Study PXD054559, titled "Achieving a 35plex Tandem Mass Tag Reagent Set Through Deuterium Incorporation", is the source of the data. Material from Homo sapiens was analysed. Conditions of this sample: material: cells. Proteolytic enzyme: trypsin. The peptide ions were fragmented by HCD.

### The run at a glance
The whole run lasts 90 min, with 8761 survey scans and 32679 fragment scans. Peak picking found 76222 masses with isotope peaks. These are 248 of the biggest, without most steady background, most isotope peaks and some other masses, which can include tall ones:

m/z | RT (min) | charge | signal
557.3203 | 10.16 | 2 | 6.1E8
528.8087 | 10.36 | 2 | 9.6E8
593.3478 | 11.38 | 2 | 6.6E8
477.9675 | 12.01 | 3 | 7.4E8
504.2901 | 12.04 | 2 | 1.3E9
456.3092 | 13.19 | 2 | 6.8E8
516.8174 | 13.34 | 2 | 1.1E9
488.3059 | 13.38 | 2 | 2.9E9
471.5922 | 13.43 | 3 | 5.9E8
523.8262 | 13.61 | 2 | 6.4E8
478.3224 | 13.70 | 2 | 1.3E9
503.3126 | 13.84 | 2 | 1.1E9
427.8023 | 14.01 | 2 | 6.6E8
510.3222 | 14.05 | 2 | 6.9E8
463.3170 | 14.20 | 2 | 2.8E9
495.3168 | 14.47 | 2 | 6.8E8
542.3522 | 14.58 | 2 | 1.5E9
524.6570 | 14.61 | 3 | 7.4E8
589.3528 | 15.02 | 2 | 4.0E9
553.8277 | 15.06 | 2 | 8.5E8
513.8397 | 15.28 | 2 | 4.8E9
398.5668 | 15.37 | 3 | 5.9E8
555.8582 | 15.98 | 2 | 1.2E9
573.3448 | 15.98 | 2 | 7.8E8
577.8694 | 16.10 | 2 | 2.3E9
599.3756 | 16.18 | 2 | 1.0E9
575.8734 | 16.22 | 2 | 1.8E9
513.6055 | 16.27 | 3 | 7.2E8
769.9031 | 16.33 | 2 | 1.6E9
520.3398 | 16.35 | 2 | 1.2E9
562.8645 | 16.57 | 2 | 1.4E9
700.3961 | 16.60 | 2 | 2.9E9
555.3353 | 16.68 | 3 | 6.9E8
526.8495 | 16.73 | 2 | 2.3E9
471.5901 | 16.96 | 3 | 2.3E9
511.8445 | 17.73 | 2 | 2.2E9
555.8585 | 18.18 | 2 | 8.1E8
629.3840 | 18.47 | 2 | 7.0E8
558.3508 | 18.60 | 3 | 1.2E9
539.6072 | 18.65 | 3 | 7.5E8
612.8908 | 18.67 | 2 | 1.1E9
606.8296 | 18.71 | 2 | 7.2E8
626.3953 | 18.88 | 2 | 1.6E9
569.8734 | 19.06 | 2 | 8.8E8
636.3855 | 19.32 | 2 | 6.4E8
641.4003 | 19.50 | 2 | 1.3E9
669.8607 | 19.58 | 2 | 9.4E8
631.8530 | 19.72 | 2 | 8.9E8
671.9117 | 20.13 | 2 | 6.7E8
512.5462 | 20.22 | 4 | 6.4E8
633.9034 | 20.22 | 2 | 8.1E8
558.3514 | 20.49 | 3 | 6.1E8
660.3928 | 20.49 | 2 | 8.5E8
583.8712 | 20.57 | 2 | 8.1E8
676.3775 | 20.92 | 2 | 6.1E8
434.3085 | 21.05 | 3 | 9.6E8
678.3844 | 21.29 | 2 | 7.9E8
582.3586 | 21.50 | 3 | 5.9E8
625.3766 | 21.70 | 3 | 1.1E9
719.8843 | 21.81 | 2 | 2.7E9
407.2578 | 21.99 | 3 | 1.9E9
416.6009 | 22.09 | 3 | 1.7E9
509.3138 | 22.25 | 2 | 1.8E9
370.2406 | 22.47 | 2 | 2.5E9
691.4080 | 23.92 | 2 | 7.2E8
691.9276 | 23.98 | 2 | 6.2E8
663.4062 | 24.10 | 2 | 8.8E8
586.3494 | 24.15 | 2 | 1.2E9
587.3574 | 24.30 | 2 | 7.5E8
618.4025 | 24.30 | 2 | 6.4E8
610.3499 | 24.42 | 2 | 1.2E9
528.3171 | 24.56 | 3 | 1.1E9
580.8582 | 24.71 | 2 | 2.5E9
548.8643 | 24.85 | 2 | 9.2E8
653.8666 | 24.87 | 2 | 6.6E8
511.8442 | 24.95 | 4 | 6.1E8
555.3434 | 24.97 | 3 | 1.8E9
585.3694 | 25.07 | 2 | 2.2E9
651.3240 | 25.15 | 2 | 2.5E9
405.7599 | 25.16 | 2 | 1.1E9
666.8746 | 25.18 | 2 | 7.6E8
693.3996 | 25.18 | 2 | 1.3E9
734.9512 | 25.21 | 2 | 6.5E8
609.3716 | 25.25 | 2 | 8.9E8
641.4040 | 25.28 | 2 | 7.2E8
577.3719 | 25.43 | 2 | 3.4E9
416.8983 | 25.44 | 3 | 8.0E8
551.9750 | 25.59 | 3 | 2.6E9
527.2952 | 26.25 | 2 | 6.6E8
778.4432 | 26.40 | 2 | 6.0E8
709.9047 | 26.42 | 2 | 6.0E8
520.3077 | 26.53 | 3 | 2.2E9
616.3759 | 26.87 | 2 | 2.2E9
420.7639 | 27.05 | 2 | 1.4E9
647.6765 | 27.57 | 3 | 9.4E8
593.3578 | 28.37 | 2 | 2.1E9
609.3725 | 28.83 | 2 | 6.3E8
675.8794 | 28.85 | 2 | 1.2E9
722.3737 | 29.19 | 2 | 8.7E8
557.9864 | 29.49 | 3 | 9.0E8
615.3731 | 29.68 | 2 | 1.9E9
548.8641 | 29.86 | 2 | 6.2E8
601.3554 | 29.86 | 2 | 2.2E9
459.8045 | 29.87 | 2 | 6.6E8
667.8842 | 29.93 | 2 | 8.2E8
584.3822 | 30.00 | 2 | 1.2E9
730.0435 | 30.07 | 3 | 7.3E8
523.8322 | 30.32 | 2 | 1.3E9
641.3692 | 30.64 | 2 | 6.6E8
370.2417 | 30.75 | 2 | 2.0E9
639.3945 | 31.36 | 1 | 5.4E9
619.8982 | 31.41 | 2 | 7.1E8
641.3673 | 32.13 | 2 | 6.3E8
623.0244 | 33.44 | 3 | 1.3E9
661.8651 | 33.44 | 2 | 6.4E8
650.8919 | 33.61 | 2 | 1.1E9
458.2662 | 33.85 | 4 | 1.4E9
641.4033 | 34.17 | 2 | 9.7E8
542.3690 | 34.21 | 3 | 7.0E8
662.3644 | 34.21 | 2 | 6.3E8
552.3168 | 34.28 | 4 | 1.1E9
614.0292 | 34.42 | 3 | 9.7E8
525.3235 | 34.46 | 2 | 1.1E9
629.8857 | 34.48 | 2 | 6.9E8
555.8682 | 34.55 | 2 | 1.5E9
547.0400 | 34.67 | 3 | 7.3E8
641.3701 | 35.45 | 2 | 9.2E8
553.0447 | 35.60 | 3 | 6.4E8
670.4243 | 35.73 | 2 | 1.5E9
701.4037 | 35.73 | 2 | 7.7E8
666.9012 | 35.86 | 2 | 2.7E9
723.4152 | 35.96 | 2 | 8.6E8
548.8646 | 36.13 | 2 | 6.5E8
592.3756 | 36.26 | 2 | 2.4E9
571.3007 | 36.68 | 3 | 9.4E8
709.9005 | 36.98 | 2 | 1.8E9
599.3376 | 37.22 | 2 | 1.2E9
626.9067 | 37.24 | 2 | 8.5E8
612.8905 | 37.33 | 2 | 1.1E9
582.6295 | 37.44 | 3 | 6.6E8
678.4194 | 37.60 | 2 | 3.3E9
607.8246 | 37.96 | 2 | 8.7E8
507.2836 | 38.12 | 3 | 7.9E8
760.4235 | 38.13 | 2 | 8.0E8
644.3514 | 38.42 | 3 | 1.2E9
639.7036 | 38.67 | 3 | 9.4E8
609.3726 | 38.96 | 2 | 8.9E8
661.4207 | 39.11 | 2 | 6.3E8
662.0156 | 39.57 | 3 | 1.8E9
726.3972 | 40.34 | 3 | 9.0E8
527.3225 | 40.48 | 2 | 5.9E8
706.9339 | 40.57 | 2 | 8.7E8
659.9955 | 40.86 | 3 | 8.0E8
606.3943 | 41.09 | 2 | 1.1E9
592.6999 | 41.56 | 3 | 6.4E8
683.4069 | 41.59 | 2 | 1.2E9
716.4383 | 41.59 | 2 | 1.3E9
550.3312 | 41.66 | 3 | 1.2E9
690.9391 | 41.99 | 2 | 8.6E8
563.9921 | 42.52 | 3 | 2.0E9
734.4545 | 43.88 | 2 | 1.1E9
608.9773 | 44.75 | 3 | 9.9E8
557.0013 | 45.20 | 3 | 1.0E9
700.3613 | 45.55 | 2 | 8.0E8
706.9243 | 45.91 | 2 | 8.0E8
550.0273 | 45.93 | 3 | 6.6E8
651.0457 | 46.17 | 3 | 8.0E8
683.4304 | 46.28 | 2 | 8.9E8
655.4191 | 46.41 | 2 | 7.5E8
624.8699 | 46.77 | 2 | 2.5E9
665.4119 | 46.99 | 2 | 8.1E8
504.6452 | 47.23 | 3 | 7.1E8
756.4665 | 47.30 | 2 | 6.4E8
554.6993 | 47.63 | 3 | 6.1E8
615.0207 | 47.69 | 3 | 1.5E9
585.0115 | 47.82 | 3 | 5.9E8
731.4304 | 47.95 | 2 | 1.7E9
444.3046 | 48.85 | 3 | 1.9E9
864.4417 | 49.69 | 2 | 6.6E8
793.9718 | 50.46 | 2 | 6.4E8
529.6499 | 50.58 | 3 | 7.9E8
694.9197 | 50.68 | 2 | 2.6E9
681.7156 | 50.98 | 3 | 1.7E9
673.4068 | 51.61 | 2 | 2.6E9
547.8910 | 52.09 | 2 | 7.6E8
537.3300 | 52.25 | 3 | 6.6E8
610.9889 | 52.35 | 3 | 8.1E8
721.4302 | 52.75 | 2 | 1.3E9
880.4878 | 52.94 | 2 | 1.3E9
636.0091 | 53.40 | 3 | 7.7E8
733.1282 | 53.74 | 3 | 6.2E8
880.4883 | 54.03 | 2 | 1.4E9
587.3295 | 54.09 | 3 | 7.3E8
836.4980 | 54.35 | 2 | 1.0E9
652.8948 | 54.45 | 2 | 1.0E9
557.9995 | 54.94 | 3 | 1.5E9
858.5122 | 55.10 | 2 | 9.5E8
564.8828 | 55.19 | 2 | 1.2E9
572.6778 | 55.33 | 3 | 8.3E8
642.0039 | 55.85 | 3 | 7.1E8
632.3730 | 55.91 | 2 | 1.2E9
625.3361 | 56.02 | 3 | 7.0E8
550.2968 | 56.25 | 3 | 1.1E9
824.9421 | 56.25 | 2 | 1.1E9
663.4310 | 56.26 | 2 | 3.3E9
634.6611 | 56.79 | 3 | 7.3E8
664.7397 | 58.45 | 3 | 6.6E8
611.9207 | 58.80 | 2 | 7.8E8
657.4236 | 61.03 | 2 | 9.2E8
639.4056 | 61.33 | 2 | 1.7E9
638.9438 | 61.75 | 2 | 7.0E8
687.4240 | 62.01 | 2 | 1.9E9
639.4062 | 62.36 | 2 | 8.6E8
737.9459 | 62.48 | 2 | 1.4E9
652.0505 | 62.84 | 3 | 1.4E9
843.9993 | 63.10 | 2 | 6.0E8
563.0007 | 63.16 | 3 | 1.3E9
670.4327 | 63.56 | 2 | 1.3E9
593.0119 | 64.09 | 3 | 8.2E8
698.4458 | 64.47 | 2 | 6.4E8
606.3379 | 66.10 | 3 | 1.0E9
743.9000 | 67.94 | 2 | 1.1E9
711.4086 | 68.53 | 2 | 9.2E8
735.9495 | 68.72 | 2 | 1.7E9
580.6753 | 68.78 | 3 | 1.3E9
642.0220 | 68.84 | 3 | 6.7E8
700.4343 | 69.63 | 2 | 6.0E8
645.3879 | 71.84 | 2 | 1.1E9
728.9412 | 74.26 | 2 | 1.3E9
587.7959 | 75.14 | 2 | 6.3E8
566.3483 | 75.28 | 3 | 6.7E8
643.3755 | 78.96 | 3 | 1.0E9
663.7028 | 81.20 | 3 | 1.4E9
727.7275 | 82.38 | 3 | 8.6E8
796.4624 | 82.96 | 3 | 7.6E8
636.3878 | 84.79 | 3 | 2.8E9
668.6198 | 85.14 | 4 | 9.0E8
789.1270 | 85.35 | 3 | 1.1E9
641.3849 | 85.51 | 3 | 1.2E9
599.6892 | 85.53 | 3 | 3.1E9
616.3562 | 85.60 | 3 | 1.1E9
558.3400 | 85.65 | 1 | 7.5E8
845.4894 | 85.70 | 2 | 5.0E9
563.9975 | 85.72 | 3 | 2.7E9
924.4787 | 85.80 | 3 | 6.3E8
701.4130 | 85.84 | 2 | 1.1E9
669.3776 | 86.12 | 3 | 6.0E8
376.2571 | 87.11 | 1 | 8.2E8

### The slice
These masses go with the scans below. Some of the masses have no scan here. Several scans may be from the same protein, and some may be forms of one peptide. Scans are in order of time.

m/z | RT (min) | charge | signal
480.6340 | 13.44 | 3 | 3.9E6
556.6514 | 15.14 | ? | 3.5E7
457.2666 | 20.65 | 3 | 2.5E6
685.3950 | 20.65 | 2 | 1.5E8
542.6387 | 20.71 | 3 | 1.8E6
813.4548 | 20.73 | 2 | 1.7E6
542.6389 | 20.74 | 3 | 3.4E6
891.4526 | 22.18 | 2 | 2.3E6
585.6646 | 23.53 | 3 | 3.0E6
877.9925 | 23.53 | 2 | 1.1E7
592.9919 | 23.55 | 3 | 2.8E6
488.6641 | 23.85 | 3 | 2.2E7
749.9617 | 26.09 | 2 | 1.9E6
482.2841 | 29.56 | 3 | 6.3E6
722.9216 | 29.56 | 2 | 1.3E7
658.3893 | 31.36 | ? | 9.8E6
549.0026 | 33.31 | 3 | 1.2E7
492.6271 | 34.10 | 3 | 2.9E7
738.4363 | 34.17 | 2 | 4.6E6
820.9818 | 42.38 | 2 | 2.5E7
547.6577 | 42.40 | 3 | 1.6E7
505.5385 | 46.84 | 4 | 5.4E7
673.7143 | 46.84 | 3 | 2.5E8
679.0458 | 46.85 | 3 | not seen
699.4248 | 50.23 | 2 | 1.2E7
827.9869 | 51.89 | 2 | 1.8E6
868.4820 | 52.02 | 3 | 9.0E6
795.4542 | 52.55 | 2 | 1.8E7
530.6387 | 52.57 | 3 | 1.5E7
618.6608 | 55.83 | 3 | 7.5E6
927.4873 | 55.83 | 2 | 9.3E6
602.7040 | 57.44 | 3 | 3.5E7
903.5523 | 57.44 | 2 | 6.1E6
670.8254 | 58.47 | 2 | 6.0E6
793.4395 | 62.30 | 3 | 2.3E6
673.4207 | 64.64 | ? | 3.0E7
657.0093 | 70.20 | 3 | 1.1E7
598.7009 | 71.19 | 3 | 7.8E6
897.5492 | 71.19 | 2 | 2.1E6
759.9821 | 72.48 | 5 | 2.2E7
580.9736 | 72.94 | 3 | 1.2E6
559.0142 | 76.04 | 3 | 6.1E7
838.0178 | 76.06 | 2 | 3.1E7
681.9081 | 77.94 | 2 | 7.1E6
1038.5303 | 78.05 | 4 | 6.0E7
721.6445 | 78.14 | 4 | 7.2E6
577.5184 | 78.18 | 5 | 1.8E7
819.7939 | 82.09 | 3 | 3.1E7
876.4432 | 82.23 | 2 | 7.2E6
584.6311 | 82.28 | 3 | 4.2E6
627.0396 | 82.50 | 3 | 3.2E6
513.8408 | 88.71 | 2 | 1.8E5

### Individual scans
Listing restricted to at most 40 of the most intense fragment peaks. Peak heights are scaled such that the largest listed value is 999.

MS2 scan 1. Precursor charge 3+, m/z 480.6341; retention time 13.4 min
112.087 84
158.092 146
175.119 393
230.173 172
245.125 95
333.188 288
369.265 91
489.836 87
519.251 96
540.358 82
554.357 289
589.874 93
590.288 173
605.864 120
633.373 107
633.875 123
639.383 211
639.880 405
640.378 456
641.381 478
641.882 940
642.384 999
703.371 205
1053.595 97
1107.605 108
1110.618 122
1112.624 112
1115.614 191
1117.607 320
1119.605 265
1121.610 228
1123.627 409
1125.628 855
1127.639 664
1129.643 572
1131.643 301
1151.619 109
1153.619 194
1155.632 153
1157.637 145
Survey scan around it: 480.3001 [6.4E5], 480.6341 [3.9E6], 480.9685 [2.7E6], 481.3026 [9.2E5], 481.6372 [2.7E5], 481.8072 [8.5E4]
Sequence: [TMTpro]-K[TMTpro]IAEAGSR
Confidence: good, 90%
Identified fragments: 175.119 -> y1+, 703.371 -> y7+, 590.288 -> y6+, 158.092 -> y1-NH3+, 519.251 -> y5+, 245.125 -> y2-NH3+, 589.874 -> b6++, 369.265 -> b1++, 112.087 -> imm(R-NH3)

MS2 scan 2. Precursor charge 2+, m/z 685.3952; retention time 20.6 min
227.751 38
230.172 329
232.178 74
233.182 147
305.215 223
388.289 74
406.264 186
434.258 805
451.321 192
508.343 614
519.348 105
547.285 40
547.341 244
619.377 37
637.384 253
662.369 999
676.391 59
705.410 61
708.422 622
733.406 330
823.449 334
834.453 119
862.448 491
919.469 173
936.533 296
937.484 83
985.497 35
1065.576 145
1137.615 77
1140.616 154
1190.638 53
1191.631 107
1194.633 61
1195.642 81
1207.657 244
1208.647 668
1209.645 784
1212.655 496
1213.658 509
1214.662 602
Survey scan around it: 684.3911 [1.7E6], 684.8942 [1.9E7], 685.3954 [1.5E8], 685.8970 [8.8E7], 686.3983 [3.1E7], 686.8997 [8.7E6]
Sequence: [TMTpro]-EIDAEGK[TMTpro]
Confidence: firm, 99%
Identified fragments: 662.369 -> b3+, 434.258 -> b1+, 708.422 -> y4+, 508.343 -> y2+, 862.448 -> b5+, 823.449 -> y5+, 733.406 -> b4+, 936.533 -> y6+, 637.384 -> y3+, 547.341 -> b2+, 305.215 -> tag ion, 451.321 -> y1+, 406.264 -> a1+, 919.469 -> b6+, 834.453 -> a5+, 519.348 -> a2+, 705.410 -> a4+, 676.391 -> p-H2O++, 619.377 -> y3-H2O+

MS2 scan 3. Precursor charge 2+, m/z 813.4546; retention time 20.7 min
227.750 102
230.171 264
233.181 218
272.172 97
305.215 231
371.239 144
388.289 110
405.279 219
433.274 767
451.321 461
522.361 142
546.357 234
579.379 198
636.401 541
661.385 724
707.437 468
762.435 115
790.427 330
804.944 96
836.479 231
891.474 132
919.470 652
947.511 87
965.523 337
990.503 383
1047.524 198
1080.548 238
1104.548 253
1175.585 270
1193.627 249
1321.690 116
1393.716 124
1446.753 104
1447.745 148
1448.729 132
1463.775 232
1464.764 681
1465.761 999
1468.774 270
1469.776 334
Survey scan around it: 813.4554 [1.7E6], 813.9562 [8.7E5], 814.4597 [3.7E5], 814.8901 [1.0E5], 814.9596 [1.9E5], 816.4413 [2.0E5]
Sequence: [TMTpro]-QLDEEAGGAK[TMTpro]
Confidence: firm, 99%
Identified fragments: 433.274 -> b1+, 661.385 -> b3+, 919.470 -> b5+, 636.401 -> y4+, 707.437 -> y5+, 451.321 -> y1+, 990.503 -> b6+, 965.523 -> y7+, 790.427 -> b4+, 1175.585 -> b9+, 1104.548 -> b8+, 1193.627 -> y9+, 1080.548 -> y8+, 546.357 -> b2+, 836.479 -> y6+, 305.215 -> tag ion, 405.279 -> a1+, 579.379 -> y3+, 1047.524 -> b7+, 522.361 -> y2+, 891.474 -> a5+, 762.435 -> a4+, 804.944 -> p-NH3++, 947.511 -> y7-H2O+

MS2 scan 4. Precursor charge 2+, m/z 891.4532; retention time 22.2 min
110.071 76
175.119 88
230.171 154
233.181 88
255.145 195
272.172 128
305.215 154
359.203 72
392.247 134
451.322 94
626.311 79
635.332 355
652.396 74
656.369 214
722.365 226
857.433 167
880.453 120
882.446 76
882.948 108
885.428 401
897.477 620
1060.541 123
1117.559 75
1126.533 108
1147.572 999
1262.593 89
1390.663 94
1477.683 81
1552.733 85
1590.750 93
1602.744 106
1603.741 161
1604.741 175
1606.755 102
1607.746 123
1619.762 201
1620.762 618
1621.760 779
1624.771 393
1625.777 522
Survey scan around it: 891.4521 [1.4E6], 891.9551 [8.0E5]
Sequence: [TMTpro]-SQDSYPGSPSLSPR
Confidence: firm, 99%
Identified fragments: 1147.572 -> y11+, 897.477 -> y9+, 885.428 -> b5+, 635.332 -> b3+, 722.365 -> b4+, 656.369 -> y6+, 255.145 -> y2-NH3+, 857.433 -> a5+, 305.215 -> tag ion, 392.247 -> b1+, 272.172 -> y2+, 1060.541 -> y10+, 880.453 -> y9-NH3+, 1126.533 -> b8+, 882.948 -> p-NH3++, 1390.663 -> y13+, 1590.750 -> b13-NH3+, 1262.593 -> y12+, 175.119 -> y1+, 882.446 -> p-H2O++, 359.203 -> y3+

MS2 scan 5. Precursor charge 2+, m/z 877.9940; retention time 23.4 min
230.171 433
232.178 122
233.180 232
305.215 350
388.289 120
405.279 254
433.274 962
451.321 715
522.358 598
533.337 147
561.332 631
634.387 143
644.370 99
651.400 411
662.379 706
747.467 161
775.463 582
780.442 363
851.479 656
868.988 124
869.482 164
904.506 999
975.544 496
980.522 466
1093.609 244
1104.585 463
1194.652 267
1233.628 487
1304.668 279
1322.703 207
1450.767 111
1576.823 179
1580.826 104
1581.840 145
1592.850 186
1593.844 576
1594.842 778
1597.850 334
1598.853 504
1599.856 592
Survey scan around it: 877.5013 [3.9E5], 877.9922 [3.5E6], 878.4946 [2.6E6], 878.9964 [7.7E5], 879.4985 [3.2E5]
Sequence: [TMTpro]-QQTLEAEEAK[TMTpro]
Confidence: firm, 99%
Identified fragments: 904.506 -> b5+, 433.274 -> b1+, 451.321 -> y1+, 662.379 -> b3+, 851.479 -> y5+, 561.332 -> b2+, 522.358 -> y2+, 775.463 -> b4+, 975.544 -> b6+, 1233.628 -> b8+, 980.522 -> y6+, 1104.585 -> b7+, 651.400 -> y3+, 780.442 -> y4+, 305.215 -> tag ion, 1304.668 -> b9+, 1194.652 -> y8+, 405.279 -> a1+, 1093.609 -> y7+, 1322.703 -> y9+, 869.482 -> p-NH3++, 747.467 -> a4+, 533.337 -> a2+, 634.387 -> a3+, 868.988 -> p-H2O++, 644.370 -> b3-H2O+

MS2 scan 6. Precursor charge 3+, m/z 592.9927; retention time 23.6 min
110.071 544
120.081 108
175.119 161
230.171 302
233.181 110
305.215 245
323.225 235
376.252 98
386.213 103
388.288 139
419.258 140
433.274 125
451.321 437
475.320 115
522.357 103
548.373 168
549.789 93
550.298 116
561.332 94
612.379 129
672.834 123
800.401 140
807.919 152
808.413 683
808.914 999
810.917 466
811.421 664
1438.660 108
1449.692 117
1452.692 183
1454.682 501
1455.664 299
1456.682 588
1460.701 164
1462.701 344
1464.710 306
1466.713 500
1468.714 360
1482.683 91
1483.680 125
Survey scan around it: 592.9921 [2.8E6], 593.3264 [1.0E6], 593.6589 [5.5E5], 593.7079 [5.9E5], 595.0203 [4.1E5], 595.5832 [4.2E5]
Sequence: [TMTpro]-QQTLEAEEAK[TMTpro] with a sodium ion in place of a proton (+21.982 Da) (unlocalised)
Confidence: tentative, 40%
Close rivals: other, tentative, 60%
Identified fragments: 451.321 -> y1+, 305.215 -> tag ion, 433.274 -> b1+, 522.357 -> y2+, 561.332 -> b2+, 549.789 -> y7-NH3++

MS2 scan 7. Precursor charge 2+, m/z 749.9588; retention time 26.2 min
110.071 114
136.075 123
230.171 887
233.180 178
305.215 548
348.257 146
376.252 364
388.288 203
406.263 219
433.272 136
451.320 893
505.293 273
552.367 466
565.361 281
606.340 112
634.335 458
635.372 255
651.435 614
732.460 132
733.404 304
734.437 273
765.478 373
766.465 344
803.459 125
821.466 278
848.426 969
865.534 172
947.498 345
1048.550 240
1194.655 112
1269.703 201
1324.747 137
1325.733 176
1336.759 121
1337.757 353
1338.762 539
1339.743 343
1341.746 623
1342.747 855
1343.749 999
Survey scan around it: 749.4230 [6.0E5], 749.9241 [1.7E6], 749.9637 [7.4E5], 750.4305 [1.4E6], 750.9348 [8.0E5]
Sequence: [TMTpro]-TQTVSINK[TMTpro]
Confidence: firm, 99%
Identified fragments: 451.320 -> y1+, 305.215 -> tag ion, 765.478 -> y4+, 565.361 -> y2+, 821.466 -> b5+, 734.437 -> b4+, 635.372 -> b3+, 406.263 -> b1+, 803.459 -> b5-H2O+

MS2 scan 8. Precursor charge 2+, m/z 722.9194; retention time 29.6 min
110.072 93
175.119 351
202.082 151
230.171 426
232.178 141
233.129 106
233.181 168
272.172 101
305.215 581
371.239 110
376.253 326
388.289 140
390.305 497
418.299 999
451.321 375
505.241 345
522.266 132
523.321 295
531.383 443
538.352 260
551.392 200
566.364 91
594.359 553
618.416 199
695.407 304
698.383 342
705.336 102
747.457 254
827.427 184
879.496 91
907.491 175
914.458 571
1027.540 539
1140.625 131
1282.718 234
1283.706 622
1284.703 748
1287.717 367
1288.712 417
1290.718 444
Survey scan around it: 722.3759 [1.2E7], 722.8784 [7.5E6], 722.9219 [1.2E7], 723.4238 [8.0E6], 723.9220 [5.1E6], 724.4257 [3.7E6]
Sequence: [TMTpro]-IISEC[Carbamidomethyl]SK[TMTpro]
Confidence: firm, 99%
Identified fragments: 418.299 -> b1+, 305.215 -> tag ion, 914.458 -> y5+, 1027.540 -> y6+, 390.305 -> a1+, 531.383 -> b2+, 451.321 -> y1+, 698.383 -> y3+, 538.352 -> y2+, 747.457 -> b4+, 618.416 -> b3+, 827.427 -> y4+, 907.491 -> b5+, 879.496 -> a5+

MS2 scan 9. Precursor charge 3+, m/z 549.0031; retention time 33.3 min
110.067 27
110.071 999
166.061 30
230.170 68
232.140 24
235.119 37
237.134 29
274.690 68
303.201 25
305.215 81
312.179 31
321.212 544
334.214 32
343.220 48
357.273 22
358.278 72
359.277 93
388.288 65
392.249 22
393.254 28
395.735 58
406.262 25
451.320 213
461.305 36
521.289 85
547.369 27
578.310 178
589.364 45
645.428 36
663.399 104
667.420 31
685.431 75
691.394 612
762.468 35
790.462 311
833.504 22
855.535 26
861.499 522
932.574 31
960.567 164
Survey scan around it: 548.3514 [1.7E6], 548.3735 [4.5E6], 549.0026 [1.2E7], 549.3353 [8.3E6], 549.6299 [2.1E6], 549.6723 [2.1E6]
Sequence: [TMTpro]-TDGLVAVHPK[TMTpro]
Confidence: firm, 99%
Identified fragments: 110.071 -> imm(H), 691.394 -> b4+, 861.499 -> b6+, 790.462 -> b5+, 451.320 -> y1+, 578.310 -> b3+, 960.567 -> b7+, 663.399 -> a4+, 521.289 -> b2+, 305.215 -> tag ion, 685.431 -> y3+, 274.690 -> y2++, 343.220 -> y3++, 235.119 -> int HP, 762.468 -> a5+, 667.420 -> y3-H2O+, 932.574 -> a7+, 237.134 -> int VH, 855.535 -> y5+, 406.262 -> b1+, 833.504 -> a6+

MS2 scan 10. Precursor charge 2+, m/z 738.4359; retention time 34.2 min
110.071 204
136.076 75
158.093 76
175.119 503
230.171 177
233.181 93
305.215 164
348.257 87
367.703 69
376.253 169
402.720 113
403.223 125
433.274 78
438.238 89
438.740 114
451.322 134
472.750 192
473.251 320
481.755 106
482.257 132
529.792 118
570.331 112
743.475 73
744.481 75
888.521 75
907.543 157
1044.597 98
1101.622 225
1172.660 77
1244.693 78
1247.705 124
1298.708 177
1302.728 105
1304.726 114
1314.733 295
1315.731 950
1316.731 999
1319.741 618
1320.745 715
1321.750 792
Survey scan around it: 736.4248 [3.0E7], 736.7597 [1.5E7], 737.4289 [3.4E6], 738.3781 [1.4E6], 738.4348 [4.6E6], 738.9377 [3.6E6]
Sequence: [TMTpro]-AGHYAASIIIR
Confidence: firm, 99%
Identified fragments: 175.119 -> y1+, 110.071 -> imm(H), 472.750 -> b7-H2O++, 376.253 -> b1+, 305.215 -> tag ion, 402.720 -> b5++, 570.331 -> b3+, 481.755 -> b7++, 438.238 -> b6++, 348.257 -> a1+, 433.274 -> b2+, 158.093 -> y1-NH3+, 888.521 -> y8-H2O+, 136.076 -> imm(Y), 743.475 -> y7+

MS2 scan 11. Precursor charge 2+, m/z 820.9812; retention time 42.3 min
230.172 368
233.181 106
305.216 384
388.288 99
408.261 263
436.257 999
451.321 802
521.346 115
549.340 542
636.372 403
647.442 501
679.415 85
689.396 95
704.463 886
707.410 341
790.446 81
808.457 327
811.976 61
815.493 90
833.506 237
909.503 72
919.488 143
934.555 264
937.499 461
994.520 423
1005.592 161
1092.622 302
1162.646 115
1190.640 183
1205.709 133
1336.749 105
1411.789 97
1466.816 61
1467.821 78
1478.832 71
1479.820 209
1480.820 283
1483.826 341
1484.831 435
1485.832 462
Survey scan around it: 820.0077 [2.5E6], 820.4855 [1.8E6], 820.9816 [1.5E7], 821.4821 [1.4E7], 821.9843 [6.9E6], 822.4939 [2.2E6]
Sequence: [TMTpro]-MISATEGPVK[TMTpro]
Confidence: firm, 99%
Identified fragments: 436.257 -> b1+, 704.463 -> y4+, 451.321 -> y1+, 549.340 -> b2+, 647.442 -> y3+, 937.499 -> b6+, 994.520 -> b7+, 636.372 -> b3+, 305.216 -> tag ion, 707.410 -> b4+, 808.457 -> b5+, 1092.622 -> y8+, 934.555 -> y6+, 408.261 -> a1+, 833.506 -> y5+, 1190.640 -> b9+, 1005.592 -> y7+, 919.488 -> b6-H2O+, 1205.709 -> y9+, 1162.646 -> a9+, 521.346 -> a2+, 689.396 -> b4-H2O+, 815.493 -> y5-H2O+, 679.415 -> a4+, 790.446 -> b5-H2O+, 909.503 -> a6+, 811.976 -> p-H2O++

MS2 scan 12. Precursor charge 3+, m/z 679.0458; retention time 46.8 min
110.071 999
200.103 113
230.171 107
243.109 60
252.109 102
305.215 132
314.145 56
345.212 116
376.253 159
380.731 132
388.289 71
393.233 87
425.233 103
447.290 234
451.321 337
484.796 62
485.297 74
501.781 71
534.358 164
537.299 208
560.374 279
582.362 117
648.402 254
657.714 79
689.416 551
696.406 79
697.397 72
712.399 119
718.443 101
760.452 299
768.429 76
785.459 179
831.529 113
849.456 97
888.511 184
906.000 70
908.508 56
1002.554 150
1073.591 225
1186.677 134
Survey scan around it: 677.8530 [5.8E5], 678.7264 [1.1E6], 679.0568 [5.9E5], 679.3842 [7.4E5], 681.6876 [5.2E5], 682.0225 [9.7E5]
Sequence: [TMTpro]-AALEAQNALHNM[Oxidation]K[TMTpro]
Confidence: firm, 98%
Identified fragments: 110.071 -> imm(H), 689.416 -> b4+, 451.321 -> y1+, 760.452 -> b5+, 560.374 -> b3+, 648.402 -> y3-CH4SO+, 447.290 -> b2+, 1073.591 -> b8+, 888.511 -> b6+, 785.459 -> y4-CH4SO+, 534.358 -> y2-CH4SO+, 376.253 -> b1+, 1002.554 -> b7+, 1186.677 -> b9+, 305.215 -> tag ion, 712.399 -> y3+, 200.103 -> int AQ, 425.233 -> y4++, 252.109 -> int HN, 849.456 -> y4+, 393.233 -> y4-CH4SO++, 657.714 -> p-CH4SO+++, 243.109 -> int QN, 314.145 -> int AQN

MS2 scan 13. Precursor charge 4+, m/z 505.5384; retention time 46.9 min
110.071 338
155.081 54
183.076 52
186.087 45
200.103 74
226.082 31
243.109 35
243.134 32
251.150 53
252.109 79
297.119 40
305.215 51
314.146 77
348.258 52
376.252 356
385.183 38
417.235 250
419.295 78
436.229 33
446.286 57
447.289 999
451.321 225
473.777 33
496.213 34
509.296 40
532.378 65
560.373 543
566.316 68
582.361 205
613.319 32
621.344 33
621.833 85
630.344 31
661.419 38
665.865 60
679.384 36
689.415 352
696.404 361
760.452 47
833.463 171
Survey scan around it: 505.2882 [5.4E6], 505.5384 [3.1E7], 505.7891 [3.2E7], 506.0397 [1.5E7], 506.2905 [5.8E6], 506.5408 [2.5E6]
Against scan 12, this peptide measures about 15.99 Da lighter. Shared peaks include scan 12's b1+, b2+, b3+, b4+, b5+ and y1+. Moved by the same mass, divided by the ion's charge: that scan's y3+ to 696.404, y4+ to 833.463, y4++ to 417.235.
Sequence: [TMTpro]-AALEAQNALHNMK[TMTpro]
Confidence: firm, 99%
Identified fragments: 447.289 -> b2+, 560.373 -> b3+, 696.404 -> y3+, 376.252 -> b1+, 689.415 -> b4+, 110.071 -> imm(H), 417.235 -> y4++, 451.321 -> y1+, 582.361 -> y2+, 833.463 -> y4+, 621.833 -> y8-NH3++, 252.109 -> int HN, 419.295 -> a2+, 314.146 -> int AQN, 200.103 -> int AQ, 566.316 -> y7++, 532.378 -> a3+, 665.865 -> y9++, 251.150 -> int LH, 348.258 -> a1+, 305.215 -> tag ion, 760.452 -> b5+, 186.087 -> int NA, 509.296 -> y6++, 661.419 -> a4+, 385.183 -> int AQNA, 243.109 -> int QN, 436.229 -> int NALH, 473.777 -> y5++, 243.134 -> int LE, 630.344 -> y8++

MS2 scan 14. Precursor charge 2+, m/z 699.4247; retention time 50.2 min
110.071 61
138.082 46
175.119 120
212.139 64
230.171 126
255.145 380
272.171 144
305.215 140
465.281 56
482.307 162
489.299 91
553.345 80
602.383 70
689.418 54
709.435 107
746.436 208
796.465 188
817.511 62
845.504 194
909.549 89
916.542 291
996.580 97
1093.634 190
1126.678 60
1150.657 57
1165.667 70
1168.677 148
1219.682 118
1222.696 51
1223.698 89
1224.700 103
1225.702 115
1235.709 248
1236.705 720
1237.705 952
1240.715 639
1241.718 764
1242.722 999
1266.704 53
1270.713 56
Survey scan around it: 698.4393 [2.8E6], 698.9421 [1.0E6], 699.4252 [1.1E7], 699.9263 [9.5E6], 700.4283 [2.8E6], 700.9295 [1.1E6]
Sequence: [TMTpro]-PSLSGVAPLPR
Confidence: firm, 99%
Identified fragments: 255.145 -> y2-NH3+, 916.542 -> b7+, 746.436 -> b5+, 845.504 -> b6+, 796.465 -> y8+, 482.307 -> y4+, 272.171 -> y2+, 305.215 -> tag ion, 175.119 -> y1+, 709.435 -> y7+, 996.580 -> y10+, 489.299 -> b2+, 909.549 -> y9+, 553.345 -> y5+, 602.383 -> b3+, 817.511 -> a6+, 1126.678 -> b9+, 465.281 -> y4-NH3+, 689.418 -> b4+

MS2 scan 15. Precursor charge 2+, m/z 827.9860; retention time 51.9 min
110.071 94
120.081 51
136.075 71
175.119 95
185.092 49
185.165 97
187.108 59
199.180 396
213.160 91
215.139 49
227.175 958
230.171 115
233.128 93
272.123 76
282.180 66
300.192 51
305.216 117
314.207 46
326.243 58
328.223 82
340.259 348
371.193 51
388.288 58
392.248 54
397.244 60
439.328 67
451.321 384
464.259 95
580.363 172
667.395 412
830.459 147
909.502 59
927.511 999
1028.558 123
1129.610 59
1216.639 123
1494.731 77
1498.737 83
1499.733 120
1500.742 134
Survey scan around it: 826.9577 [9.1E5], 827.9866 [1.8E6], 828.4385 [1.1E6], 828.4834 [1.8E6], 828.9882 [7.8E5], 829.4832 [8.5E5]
Sequence: LLIVSTTPYSEK[TMTpro]
Confidence: firm, 99%
Identified fragments: 927.511 -> y5+, 227.175 -> b2+, 667.395 -> y3+, 199.180 -> a2+, 451.321 -> y1+, 340.259 -> b3+, 580.363 -> y2+, 830.459 -> y4+, 1216.639 -> y8+, 1028.558 -> y6+, 305.216 -> tag ion, 185.165 -> int IV-CO, 213.160 -> int IV, 136.075 -> imm(Y), 439.328 -> b4+, 282.180 -> int IVS-H2O, 1129.610 -> y7+, 187.108 -> int VS, 909.502 -> y5-H2O+, 326.243 -> int LIV, 300.192 -> int IVS

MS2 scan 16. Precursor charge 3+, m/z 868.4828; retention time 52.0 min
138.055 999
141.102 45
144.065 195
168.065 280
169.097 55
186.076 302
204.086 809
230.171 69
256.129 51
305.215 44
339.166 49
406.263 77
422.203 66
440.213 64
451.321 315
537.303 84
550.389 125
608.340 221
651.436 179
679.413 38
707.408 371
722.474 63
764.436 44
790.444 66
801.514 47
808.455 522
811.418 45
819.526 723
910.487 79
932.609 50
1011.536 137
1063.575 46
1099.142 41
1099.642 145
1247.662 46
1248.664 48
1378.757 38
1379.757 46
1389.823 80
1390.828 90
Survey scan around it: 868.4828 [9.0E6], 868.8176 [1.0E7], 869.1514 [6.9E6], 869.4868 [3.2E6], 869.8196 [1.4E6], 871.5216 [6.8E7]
Sequence: [TMTpro]-TMAVTPGTTTLPATVK[TMTpro], carrying O-linked sugar of composition HexNAc2 (+406.159 Da) at an undetermined site
Confidence: good, 90%
Identified fragments: 138.055 -> HexNAc fragment, 204.086 -> HexNAc, 819.526 -> y5+, 808.455 -> b5+, 707.408 -> b4+, 451.321 -> y1+, 186.076 -> HexNAc-H2O, 168.065 -> HexNAc-2H2O, 608.340 -> b3+, 144.065 -> HexNAc fragment, 651.436 -> y3+, 550.389 -> y2+, 1390.828 -> y11+ 13C, 537.303 -> b2+, 1389.823 -> y11+, 406.263 -> b1+, 790.444 -> b5-H2O+, 722.474 -> y4+, 169.097 -> int PA, 256.129 -> int TPG, 932.609 -> y6+, 1248.664 -> b10-H2O+ 13C, 801.514 -> y5-H2O+, 1247.662 -> b10-H2O+, 1063.575 -> b8+, 1379.757 -> b11+ 13C, 141.102 -> int PA-CO, 305.215 -> tag ion, 1099.142 -> Y0++, 679.413 -> a4+, 1378.757 -> b11+

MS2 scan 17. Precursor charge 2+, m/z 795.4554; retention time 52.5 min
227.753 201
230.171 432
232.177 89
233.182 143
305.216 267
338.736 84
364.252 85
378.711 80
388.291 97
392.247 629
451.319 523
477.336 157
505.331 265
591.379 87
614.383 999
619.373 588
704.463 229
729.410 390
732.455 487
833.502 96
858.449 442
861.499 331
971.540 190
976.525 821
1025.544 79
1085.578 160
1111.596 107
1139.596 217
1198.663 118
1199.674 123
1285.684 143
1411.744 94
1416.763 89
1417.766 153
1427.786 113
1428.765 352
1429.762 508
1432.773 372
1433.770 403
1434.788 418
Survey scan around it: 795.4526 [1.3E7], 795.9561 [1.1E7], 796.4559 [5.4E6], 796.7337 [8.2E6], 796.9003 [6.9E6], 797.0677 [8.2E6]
Sequence: [TMTpro]-SLNLEDYK[TMTpro]
Confidence: firm, 99%
Identified fragments: 614.383 -> y2+, 976.525 -> b6+, 392.247 -> b1+, 619.373 -> b3+, 451.319 -> y1+, 732.455 -> b4+, 858.449 -> y4+, 729.410 -> y3+, 861.499 -> b5+, 305.216 -> tag ion, 505.331 -> b2+, 704.463 -> a4+, 1139.596 -> b7+, 971.540 -> y5+, 1085.578 -> y6+, 477.336 -> a2+, 1199.674 -> y7+ 13C, 1198.663 -> y7+, 1111.596 -> a7+, 833.502 -> a5+, 591.379 -> a3+, 364.252 -> a1+

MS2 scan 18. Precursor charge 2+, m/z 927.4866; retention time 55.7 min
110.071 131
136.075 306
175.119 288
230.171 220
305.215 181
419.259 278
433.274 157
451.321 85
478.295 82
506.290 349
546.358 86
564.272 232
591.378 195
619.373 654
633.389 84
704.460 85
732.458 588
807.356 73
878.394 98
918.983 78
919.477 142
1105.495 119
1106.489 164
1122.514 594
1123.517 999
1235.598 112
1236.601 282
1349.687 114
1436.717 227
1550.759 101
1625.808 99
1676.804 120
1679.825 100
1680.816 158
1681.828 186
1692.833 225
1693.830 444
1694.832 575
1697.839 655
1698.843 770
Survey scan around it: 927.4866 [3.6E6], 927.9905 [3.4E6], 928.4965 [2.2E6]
Sequence: [TMTpro]-NSLLPFANETNSSR
Confidence: firm, 99%
Identified fragments: 619.373 -> b3+, 1122.514 -> y10+, 732.458 -> b4+, 506.290 -> b2+, 175.119 -> y1+, 419.259 -> b1+, 564.272 -> y5+, 591.378 -> a3+, 305.215 -> tag ion, 1106.489 -> y10-NH3+ 13C, 919.477 -> p-NH3++ 13C, 1105.495 -> y10-NH3+, 1235.598 -> y11+, 878.394 -> y8+, 704.460 -> a4+, 478.295 -> a2+, 918.983 -> p-NH3++, 807.356 -> y7+

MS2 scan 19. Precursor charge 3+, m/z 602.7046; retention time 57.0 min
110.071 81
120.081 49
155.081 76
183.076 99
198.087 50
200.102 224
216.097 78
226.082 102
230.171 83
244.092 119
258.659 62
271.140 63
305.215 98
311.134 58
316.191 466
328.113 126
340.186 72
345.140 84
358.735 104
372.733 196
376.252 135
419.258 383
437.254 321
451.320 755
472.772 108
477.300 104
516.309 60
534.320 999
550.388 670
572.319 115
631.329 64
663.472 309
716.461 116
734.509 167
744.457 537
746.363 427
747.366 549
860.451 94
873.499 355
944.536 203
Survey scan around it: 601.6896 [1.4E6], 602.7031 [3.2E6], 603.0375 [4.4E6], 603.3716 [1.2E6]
Sequence: [TMTpro]-ATGPLEAQALVK[TMTpro]
Confidence: firm, 99%
Identified fragments: 534.320 -> b3+, 451.320 -> y1+, 550.388 -> y2+, 744.457 -> b5+, 873.499 -> b6+, 663.472 -> y3+, 200.102 -> int AQ, 944.536 -> b7+, 734.509 -> y4+, 376.252 -> b1+, 716.461 -> a5+, 477.300 -> b2+, 305.215 -> tag ion, 155.081 -> int GP, 340.186 -> int PLE, 271.140 -> int AQA, 516.309 -> b3-H2O+

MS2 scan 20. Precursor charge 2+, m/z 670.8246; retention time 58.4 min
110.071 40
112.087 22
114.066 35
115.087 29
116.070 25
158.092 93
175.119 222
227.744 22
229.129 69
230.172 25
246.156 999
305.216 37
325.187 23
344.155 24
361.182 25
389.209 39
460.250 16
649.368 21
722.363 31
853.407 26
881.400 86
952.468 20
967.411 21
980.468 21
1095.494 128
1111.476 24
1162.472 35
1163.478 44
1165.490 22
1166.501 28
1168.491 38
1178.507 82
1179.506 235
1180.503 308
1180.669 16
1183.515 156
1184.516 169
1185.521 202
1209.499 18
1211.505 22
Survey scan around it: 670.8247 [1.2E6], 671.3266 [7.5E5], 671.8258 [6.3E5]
Sequence: no reliable match

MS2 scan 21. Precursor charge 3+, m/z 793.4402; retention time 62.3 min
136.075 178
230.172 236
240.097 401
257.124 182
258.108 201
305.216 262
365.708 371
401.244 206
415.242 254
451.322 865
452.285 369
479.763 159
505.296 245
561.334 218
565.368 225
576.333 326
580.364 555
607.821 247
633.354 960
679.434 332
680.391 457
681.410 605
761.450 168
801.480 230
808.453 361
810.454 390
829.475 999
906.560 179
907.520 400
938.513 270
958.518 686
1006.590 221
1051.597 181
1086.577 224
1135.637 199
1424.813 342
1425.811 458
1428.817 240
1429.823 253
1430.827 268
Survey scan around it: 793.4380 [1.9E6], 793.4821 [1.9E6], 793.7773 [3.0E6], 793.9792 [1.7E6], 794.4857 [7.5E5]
Sequence: [TMTpro]-AEAGPVEQQLLQETEK[TMTpro]
Confidence: firm, 99%
Identified fragments: 829.475 -> b6+, 633.354 -> b4+, 451.322 -> y1+, 958.518 -> b7+, 681.410 -> y3+, 580.364 -> y2+, 240.097 -> int EQ-H2O, 810.454 -> y4+, 576.333 -> b3+, 938.513 -> y5+, 305.216 -> tag ion, 505.296 -> b2+, 801.480 -> a6+, 1086.577 -> b8+, 258.108 -> int EQ, 257.124 -> int QQ, 1051.597 -> y6+

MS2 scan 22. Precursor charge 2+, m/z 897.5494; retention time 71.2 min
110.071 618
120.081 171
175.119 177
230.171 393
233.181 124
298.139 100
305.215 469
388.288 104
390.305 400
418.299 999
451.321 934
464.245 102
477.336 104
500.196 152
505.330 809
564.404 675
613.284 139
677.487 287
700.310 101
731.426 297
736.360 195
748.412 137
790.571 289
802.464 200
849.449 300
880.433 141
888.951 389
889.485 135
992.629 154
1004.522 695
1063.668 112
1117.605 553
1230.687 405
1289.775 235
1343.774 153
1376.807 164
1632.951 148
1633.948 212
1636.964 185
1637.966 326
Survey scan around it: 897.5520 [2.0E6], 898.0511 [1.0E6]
Sequence: [TMTpro]-LSPEASDLIIK[TMTpro]
Confidence: firm, 99%
Identified fragments: 418.299 -> b1+, 451.321 -> y1+, 505.330 -> b2+, 1004.522 -> b7+, 564.404 -> y2+, 1117.605 -> b8+, 305.215 -> tag ion, 1230.687 -> b9+, 390.305 -> a1+, 731.426 -> b4+, 790.571 -> y4+, 677.487 -> y3+, 1289.775 -> y9+, 802.464 -> b5+, 1376.807 -> y10+, 992.629 -> y6+, 1343.774 -> b10+, 500.196 -> int PEASD, 613.284 -> int PEASDL, 889.485 -> b6+, 1063.668 -> y7+, 477.336 -> a2+, 298.139 -> int PEA

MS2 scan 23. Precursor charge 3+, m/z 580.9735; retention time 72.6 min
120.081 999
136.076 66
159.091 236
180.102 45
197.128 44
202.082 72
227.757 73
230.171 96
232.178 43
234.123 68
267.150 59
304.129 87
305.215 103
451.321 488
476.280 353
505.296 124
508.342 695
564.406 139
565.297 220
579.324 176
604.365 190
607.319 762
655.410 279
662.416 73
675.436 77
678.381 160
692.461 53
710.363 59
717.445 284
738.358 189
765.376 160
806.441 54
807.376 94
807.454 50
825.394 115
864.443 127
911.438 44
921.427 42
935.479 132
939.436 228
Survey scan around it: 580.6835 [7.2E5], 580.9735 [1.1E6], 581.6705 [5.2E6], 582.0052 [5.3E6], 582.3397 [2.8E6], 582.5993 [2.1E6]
Sequence: [TMTpro]-GNMMSNFFGK[TMTpro]
Confidence: firm, 99%
Identified fragments: 120.081 -> imm(F), 607.319 -> b3+, 508.342 -> y2+, 451.321 -> y1+, 476.280 -> b2+, 655.410 -> y3+, 939.436 -> b6+, 738.358 -> b4+, 579.324 -> a3+, 825.394 -> b5+, 305.215 -> tag ion, 807.376 -> b5-H2O+, 202.082 -> int SN, 710.363 -> a4+, 911.438 -> a6+, 921.427 -> b6-H2O+

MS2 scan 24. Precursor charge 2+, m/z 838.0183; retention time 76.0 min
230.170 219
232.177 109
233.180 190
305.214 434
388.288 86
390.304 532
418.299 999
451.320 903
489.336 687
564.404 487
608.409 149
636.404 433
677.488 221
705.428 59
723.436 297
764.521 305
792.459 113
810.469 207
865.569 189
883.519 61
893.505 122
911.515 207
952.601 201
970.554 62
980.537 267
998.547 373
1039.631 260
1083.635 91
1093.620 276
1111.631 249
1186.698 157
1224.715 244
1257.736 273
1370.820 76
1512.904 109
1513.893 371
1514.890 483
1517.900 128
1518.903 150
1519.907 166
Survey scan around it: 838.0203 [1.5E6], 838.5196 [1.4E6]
Sequence: [TMTpro]-IAFSSTSLLK[TMTpro]
Confidence: firm, 99%
Identified fragments: 418.299 -> b1+, 451.320 -> y1+, 489.336 -> b2+, 390.304 -> a1+, 564.404 -> y2+, 305.214 -> tag ion, 636.404 -> b3+, 998.547 -> b7+, 764.521 -> y4+, 723.436 -> b4+, 1093.620 -> b8-H2O+, 1257.736 -> y9+, 980.537 -> b7-H2O+, 1039.631 -> y7+, 1111.631 -> b8+, 1224.715 -> b9+, 677.488 -> y3+, 810.469 -> b5+, 911.515 -> b6+, 952.601 -> y6+, 865.569 -> y5+, 1186.698 -> y8+, 608.409 -> a3+, 893.505 -> b6-H2O+, 792.459 -> b5-H2O+, 1083.635 -> a8+, 970.554 -> a7+, 883.519 -> a6+, 705.428 -> b4-H2O+

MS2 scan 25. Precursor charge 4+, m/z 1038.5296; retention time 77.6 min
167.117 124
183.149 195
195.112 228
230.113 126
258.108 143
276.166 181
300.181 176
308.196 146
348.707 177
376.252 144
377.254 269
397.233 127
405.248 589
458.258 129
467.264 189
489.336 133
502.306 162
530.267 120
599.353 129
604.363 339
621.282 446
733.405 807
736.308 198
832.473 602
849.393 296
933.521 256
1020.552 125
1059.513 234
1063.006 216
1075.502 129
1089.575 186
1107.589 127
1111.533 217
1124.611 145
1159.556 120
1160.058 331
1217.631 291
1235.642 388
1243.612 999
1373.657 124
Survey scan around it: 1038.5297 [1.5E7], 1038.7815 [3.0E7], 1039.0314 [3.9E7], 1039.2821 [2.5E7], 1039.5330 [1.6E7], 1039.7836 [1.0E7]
Sequence: [TMTpro]-ALDEVTSSQPPPLPPPPPPAQETQEPSPILDSEETR
Confidence: good, 90%
Identified fragments: 1243.612 -> y11+, 733.405 -> b4+, 832.473 -> b5+, 405.248 -> int PPPL, 621.282 -> y5+, 1235.642 -> b9+, 604.363 -> b3+, 849.393 -> y7+, 1217.631 -> b9-H2O+, 933.521 -> b6+, 195.112 -> int PP, 736.308 -> y6+, 1089.575 -> b8-H2O+, 276.166 -> y2+, 502.306 -> int PPPLP, 308.196 -> int PPL, 376.252 -> b1+, 258.108 -> int QE, 489.336 -> b2+, 599.353 -> int PPPLPP, 1107.589 -> b8+, 230.113 -> int TQ, 1020.552 -> b7+, 167.117 -> int PP-CO, 530.267 -> y9++, 1159.556 -> y21++

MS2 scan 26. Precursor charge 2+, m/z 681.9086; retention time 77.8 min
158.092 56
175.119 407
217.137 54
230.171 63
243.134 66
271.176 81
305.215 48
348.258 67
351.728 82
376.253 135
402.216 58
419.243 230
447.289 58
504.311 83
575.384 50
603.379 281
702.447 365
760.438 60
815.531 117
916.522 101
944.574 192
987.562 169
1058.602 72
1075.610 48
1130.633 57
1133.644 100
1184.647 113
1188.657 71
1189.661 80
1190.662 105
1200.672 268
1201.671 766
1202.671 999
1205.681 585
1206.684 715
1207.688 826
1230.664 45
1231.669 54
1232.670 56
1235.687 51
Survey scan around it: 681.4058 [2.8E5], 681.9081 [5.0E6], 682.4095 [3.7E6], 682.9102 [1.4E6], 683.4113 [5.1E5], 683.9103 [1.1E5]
Sequence: [TMTpro]-AAGVVLEMIR
Confidence: firm, 99%
Identified fragments: 175.119 -> y1+, 702.447 -> b5+, 603.379 -> b4+, 419.243 -> y3+, 944.574 -> b7+, 987.562 -> y9+, 376.253 -> b1+, 815.531 -> b6+, 916.522 -> y8+, 504.311 -> b3+, 271.176 -> y2-NH3+, 348.258 -> a1+, 760.438 -> y6+, 402.216 -> y3-NH3+, 447.289 -> b2+, 158.092 -> y1-NH3+, 575.384 -> a4+, 305.215 -> tag ion, 1075.610 -> b8+

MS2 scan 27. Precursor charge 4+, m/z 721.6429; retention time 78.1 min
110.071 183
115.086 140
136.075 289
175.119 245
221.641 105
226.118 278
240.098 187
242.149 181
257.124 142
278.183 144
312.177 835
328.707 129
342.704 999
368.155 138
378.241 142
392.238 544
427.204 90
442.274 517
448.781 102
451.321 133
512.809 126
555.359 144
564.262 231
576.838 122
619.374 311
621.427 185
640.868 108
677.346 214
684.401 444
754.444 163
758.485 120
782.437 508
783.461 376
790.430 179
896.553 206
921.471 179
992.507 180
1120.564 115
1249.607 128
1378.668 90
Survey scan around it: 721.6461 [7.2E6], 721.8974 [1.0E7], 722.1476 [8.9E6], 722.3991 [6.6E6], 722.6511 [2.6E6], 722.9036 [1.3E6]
Sequence: [TMTpro]-HLEVLQQQLLQEQAMLLHDHR
Confidence: firm, 99%
Identified fragments: 342.704 -> b3++, 312.177 -> y2+, 392.238 -> b4++, 442.274 -> b1+, 684.401 -> b3+, 783.461 -> b4+, 175.119 -> y1+, 564.262 -> y4+, 677.346 -> y5+, 896.553 -> b5+, 110.071 -> imm(H), 242.149 -> int LQ, 992.507 -> y8+, 790.430 -> y6+, 921.471 -> y7+, 278.183 -> b2++, 555.359 -> b2+, 257.124 -> int QQ, 1249.607 -> y10+, 512.809 -> b6++, 576.838 -> b7++, 1120.564 -> y9+, 640.868 -> b8++, 221.641 -> b1++, 448.781 -> b5++, 427.204 -> y3+

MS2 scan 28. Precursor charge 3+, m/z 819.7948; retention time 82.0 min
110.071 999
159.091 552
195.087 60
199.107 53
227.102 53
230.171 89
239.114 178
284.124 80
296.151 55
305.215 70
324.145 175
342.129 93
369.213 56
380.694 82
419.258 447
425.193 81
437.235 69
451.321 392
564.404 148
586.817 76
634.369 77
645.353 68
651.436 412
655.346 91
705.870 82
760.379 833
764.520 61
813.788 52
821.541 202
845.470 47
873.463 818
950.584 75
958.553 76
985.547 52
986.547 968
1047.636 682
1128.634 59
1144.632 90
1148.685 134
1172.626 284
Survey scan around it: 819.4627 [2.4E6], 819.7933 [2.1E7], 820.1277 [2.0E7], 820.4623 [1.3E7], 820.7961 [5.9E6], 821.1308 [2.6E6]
Sequence: [TMTpro]-NPEDLIWHTPEGISIK[TMTpro]
Confidence: firm, 99%
Identified fragments: 110.071 -> imm(H), 986.547 -> b6+, 760.379 -> b4+, 873.463 -> b5+, 1047.636 -> y7+, 159.091 -> imm(W), 419.258 -> b1+, 651.436 -> y3+, 451.321 -> y1+, 1172.626 -> b7+, 821.541 -> y5+, 239.114 -> int HT, 324.145 -> int WH, 564.404 -> y2+, 1148.685 -> y8+, 342.129 -> int PED, 655.346 -> b8++, 1144.632 -> a7+, 705.870 -> b9++, 425.193 -> int WHT, 284.124 -> int PEG, 634.369 -> y9-H2O++, 958.553 -> a6+, 950.584 -> y6+, 305.215 -> tag ion, 645.353 -> b3+, 764.520 -> y4+, 296.151 -> int WH-CO, 227.102 -> int PE, 199.107 -> int TP, 813.788 -> p-H2O+++, 845.470 -> a5+

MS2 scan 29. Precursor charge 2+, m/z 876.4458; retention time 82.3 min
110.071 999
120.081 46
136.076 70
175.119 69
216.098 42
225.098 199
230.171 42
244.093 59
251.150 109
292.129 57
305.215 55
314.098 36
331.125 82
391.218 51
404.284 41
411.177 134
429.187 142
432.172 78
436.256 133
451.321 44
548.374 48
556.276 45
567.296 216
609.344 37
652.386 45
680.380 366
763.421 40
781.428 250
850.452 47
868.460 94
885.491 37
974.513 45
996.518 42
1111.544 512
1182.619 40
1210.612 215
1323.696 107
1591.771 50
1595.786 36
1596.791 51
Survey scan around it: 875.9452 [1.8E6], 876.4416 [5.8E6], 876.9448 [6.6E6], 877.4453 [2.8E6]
Sequence: [TMTpro]-MMITSQDVLHSW
Confidence: firm, 99%
Identified fragments: 110.071 -> imm(H), 1111.544 -> b7+, 680.380 -> b3+, 781.428 -> b4+, 567.296 -> b2+, 1210.612 -> b8+, 225.098 -> int HS, 429.187 -> y3+, 411.177 -> y3-H2O+, 436.256 -> b1+, 251.150 -> int LH, 1323.696 -> b9+, 868.460 -> b5+, 331.125 -> int SQD, 432.172 -> int TSQD, 244.093 -> int QD, 292.129 -> y2+, 305.215 -> tag ion, 850.452 -> b5-H2O+, 652.386 -> a3+, 996.518 -> b6+, 216.098 -> int SQ, 763.421 -> b4-H2O+, 1182.619 -> a8+

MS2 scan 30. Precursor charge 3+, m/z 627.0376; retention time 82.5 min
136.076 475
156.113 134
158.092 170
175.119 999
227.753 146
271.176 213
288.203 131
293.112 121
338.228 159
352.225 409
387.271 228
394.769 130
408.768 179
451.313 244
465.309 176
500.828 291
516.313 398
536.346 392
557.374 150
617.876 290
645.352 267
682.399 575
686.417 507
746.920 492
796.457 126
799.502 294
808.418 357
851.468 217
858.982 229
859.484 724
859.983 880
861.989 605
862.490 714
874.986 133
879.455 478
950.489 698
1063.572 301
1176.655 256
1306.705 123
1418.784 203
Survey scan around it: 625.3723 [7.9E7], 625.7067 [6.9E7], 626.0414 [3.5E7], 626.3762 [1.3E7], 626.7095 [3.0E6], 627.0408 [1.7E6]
Sequence: [TMTpro]-RLELLAAYEEVIR
Confidence: firm, 99%
Identified fragments: 175.119 -> y1+, 950.489 -> y8+, 682.399 -> b9++, 686.417 -> b3-NH3+, 746.920 -> b10++, 879.455 -> y7+, 136.076 -> imm(Y), 352.225 -> b3++, 516.313 -> y4+, 536.346 -> b7++, 808.418 -> y6+, 1063.572 -> y9+, 799.502 -> b4-NH3+, 500.828 -> b6++, 617.876 -> b8++, 645.352 -> y5+, 1176.655 -> y10+, 387.271 -> y3+, 271.176 -> y2-NH3+, 1418.784 -> y12+, 408.768 -> b4++, 465.309 -> b5++, 158.092 -> y1-NH3+, 557.374 -> b2-NH3+, 288.203 -> y2+, 796.457 -> b11++, 293.112 -> int YE

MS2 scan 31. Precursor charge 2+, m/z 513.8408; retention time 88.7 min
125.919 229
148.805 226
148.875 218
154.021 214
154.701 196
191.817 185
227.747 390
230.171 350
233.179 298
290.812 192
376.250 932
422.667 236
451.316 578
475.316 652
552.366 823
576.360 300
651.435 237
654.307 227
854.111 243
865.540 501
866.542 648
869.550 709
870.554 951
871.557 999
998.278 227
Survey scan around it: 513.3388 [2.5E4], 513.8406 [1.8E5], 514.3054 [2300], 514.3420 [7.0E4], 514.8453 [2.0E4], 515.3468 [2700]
Sequence: none found

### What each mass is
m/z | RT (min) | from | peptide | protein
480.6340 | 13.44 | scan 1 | [TMTpro]-K[TMTpro]IAEAGSR | CTNNA1 (or a close relative)
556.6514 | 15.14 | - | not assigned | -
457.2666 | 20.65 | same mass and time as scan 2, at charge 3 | [TMTpro]-EIDAEGK[TMTpro] | TOMM70
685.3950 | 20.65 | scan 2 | [TMTpro]-EIDAEGK[TMTpro] | TOMM70
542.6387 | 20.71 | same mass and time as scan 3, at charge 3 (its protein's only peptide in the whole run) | [TMTpro]-QLDEEAGGAK[TMTpro] | DLG5 (rests on one peptide)
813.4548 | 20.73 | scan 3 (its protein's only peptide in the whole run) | [TMTpro]-QLDEEAGGAK[TMTpro] | DLG5 (rests on one peptide)
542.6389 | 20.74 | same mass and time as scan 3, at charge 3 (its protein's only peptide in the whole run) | [TMTpro]-QLDEEAGGAK[TMTpro] | DLG5 (rests on one peptide)
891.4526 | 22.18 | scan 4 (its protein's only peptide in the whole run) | [TMTpro]-SQDSYPGSPSLSPR | RANBP10 (rests on one peptide)
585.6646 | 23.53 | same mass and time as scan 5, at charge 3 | [TMTpro]-QQTLEAEEAK[TMTpro] | DBN1
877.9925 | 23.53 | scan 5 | [TMTpro]-QQTLEAEEAK[TMTpro] | DBN1
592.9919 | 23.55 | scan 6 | [TMTpro]-QQTLEAEEAK[TMTpro] with a sodium ion in place of a proton (+21.982 Da) (unlocalised) (only a guess) | DBN1, if the peptide is right
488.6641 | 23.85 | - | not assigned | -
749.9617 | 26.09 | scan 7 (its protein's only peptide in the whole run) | [TMTpro]-TQTVSINK[TMTpro] | HIP1 (rests on one peptide)
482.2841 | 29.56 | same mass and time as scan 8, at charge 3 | [TMTpro]-IISEC[Carbamidomethyl]SK[TMTpro] | TOMM70
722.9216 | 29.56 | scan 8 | [TMTpro]-IISEC[Carbamidomethyl]SK[TMTpro] | TOMM70
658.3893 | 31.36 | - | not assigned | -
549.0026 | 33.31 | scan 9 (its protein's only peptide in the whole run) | [TMTpro]-TDGLVAVHPK[TMTpro] | DHX36 (rests on one peptide)
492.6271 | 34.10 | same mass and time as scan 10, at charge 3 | [TMTpro]-AGHYAASIIIR | ADK
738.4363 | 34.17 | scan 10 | [TMTpro]-AGHYAASIIIR | ADK
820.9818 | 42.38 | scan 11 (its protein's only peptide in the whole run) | [TMTpro]-MISATEGPVK[TMTpro] | MEAK7 (rests on one peptide)
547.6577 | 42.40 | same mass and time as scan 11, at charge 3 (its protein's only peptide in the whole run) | [TMTpro]-MISATEGPVK[TMTpro] | MEAK7 (rests on one peptide)
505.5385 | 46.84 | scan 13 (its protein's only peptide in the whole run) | [TMTpro]-AALEAQNALHNMK[TMTpro] | CELF1 (rests on one peptide)
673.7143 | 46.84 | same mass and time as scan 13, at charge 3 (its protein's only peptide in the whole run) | [TMTpro]-AALEAQNALHNMK[TMTpro] | CELF1 (rests on one peptide)
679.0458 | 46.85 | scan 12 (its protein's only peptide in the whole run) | [TMTpro]-AALEAQNALHNM[Oxidation]K[TMTpro] | CELF1 (rests on one peptide)
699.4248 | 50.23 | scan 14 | [TMTpro]-PSLSGVAPLPR | HCFC1
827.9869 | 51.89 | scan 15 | LLIVSTTPYSEK[TMTpro] | RUVBL2
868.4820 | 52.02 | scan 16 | [TMTpro]-TMAVTPGTTTLPATVK[TMTpro], carrying O-linked sugar of composition HexNAc2 (+406.159 Da) at an undetermined site | HCFC1
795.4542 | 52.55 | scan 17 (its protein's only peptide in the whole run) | [TMTpro]-SLNLEDYK[TMTpro] | RTF1 (rests on one peptide)
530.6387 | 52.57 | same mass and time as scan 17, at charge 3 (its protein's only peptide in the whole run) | [TMTpro]-SLNLEDYK[TMTpro] | RTF1 (rests on one peptide)
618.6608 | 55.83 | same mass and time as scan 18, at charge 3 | [TMTpro]-NSLLPFANETNSSR | LATS1
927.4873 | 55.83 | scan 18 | [TMTpro]-NSLLPFANETNSSR | LATS1
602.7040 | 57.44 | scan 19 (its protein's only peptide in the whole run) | [TMTpro]-ATGPLEAQALVK[TMTpro] | TMED8 (rests on one peptide)
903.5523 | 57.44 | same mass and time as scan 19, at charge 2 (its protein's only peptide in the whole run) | [TMTpro]-ATGPLEAQALVK[TMTpro] | TMED8 (rests on one peptide)
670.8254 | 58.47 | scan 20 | not assigned | -
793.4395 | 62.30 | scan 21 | [TMTpro]-AEAGPVEQQLLQETEK[TMTpro] | AKAP9
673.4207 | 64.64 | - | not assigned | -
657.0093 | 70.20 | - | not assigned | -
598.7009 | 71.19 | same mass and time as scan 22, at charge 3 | [TMTpro]-LSPEASDLIIK[TMTpro] | LATS1
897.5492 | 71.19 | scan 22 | [TMTpro]-LSPEASDLIIK[TMTpro] | LATS1
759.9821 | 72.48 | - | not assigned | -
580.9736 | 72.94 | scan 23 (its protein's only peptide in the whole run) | [TMTpro]-GNMMSNFFGK[TMTpro] | POLD3 (rests on one peptide)
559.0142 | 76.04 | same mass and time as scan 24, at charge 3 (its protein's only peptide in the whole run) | [TMTpro]-IAFSSTSLLK[TMTpro] | ACOT9 (rests on one peptide)
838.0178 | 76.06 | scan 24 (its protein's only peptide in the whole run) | [TMTpro]-IAFSSTSLLK[TMTpro] | ACOT9 (rests on one peptide)
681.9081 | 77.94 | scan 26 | [TMTpro]-AAGVVLEMIR | RUVBL2
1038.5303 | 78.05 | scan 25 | [TMTpro]-ALDEVTSSQPPPLPPPPPPAQETQEPSPILDSEETR | DBN1
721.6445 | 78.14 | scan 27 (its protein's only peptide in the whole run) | [TMTpro]-HLEVLQQQLLQEQAMLLHDHR | MAP4K4 (or a close relative) (rests on one peptide)
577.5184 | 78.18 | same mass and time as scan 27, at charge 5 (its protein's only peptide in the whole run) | [TMTpro]-HLEVLQQQLLQEQAMLLHDHR | MAP4K4 (or a close relative) (rests on one peptide)
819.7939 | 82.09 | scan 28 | [TMTpro]-NPEDLIWHTPEGISIK[TMTpro] | MMUT
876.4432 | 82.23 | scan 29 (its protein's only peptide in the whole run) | [TMTpro]-MMITSQDVLHSW | MT-CO2 (rests on one peptide)
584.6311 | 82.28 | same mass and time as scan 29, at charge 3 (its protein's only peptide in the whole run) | [TMTpro]-MMITSQDVLHSW | MT-CO2 (rests on one peptide)
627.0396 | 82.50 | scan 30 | [TMTpro]-RLELLAAYEEVIR | DBN1
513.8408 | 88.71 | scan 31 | not assigned | -

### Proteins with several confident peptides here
- Scans 2 and 8: 2 peptides of Mitochondrial import receptor subunit TOM70 (TOMM70, O94826). These scans cover residues 313-326 of its 608 residues.
- Scans 5, 25 and 30: 3 peptides of Drebrin (DBN1, Q16643). These scans cover residues 10-22, 239-248 and 355-390 of its 649 residues. Scan 6 may belong here too.
- Scans 14 and 16: 2 peptides of Host cell factor 1 (HCFC1, P51610). These scans cover residues 245-255 and 579-594 of its 2035 residues.
- Scans 15 and 26: 2 peptides of RuvB-like 2 (RUVBL2, Q9Y230). These scans cover residues 55-64 and 354-365 of its 463 residues.
- Scans 18 and 22: 2 peptides of Serine/threonine-protein kinase LATS1 (LATS1, O95835). These scans cover residues 83-96 and 977-987 of its 1130 residues.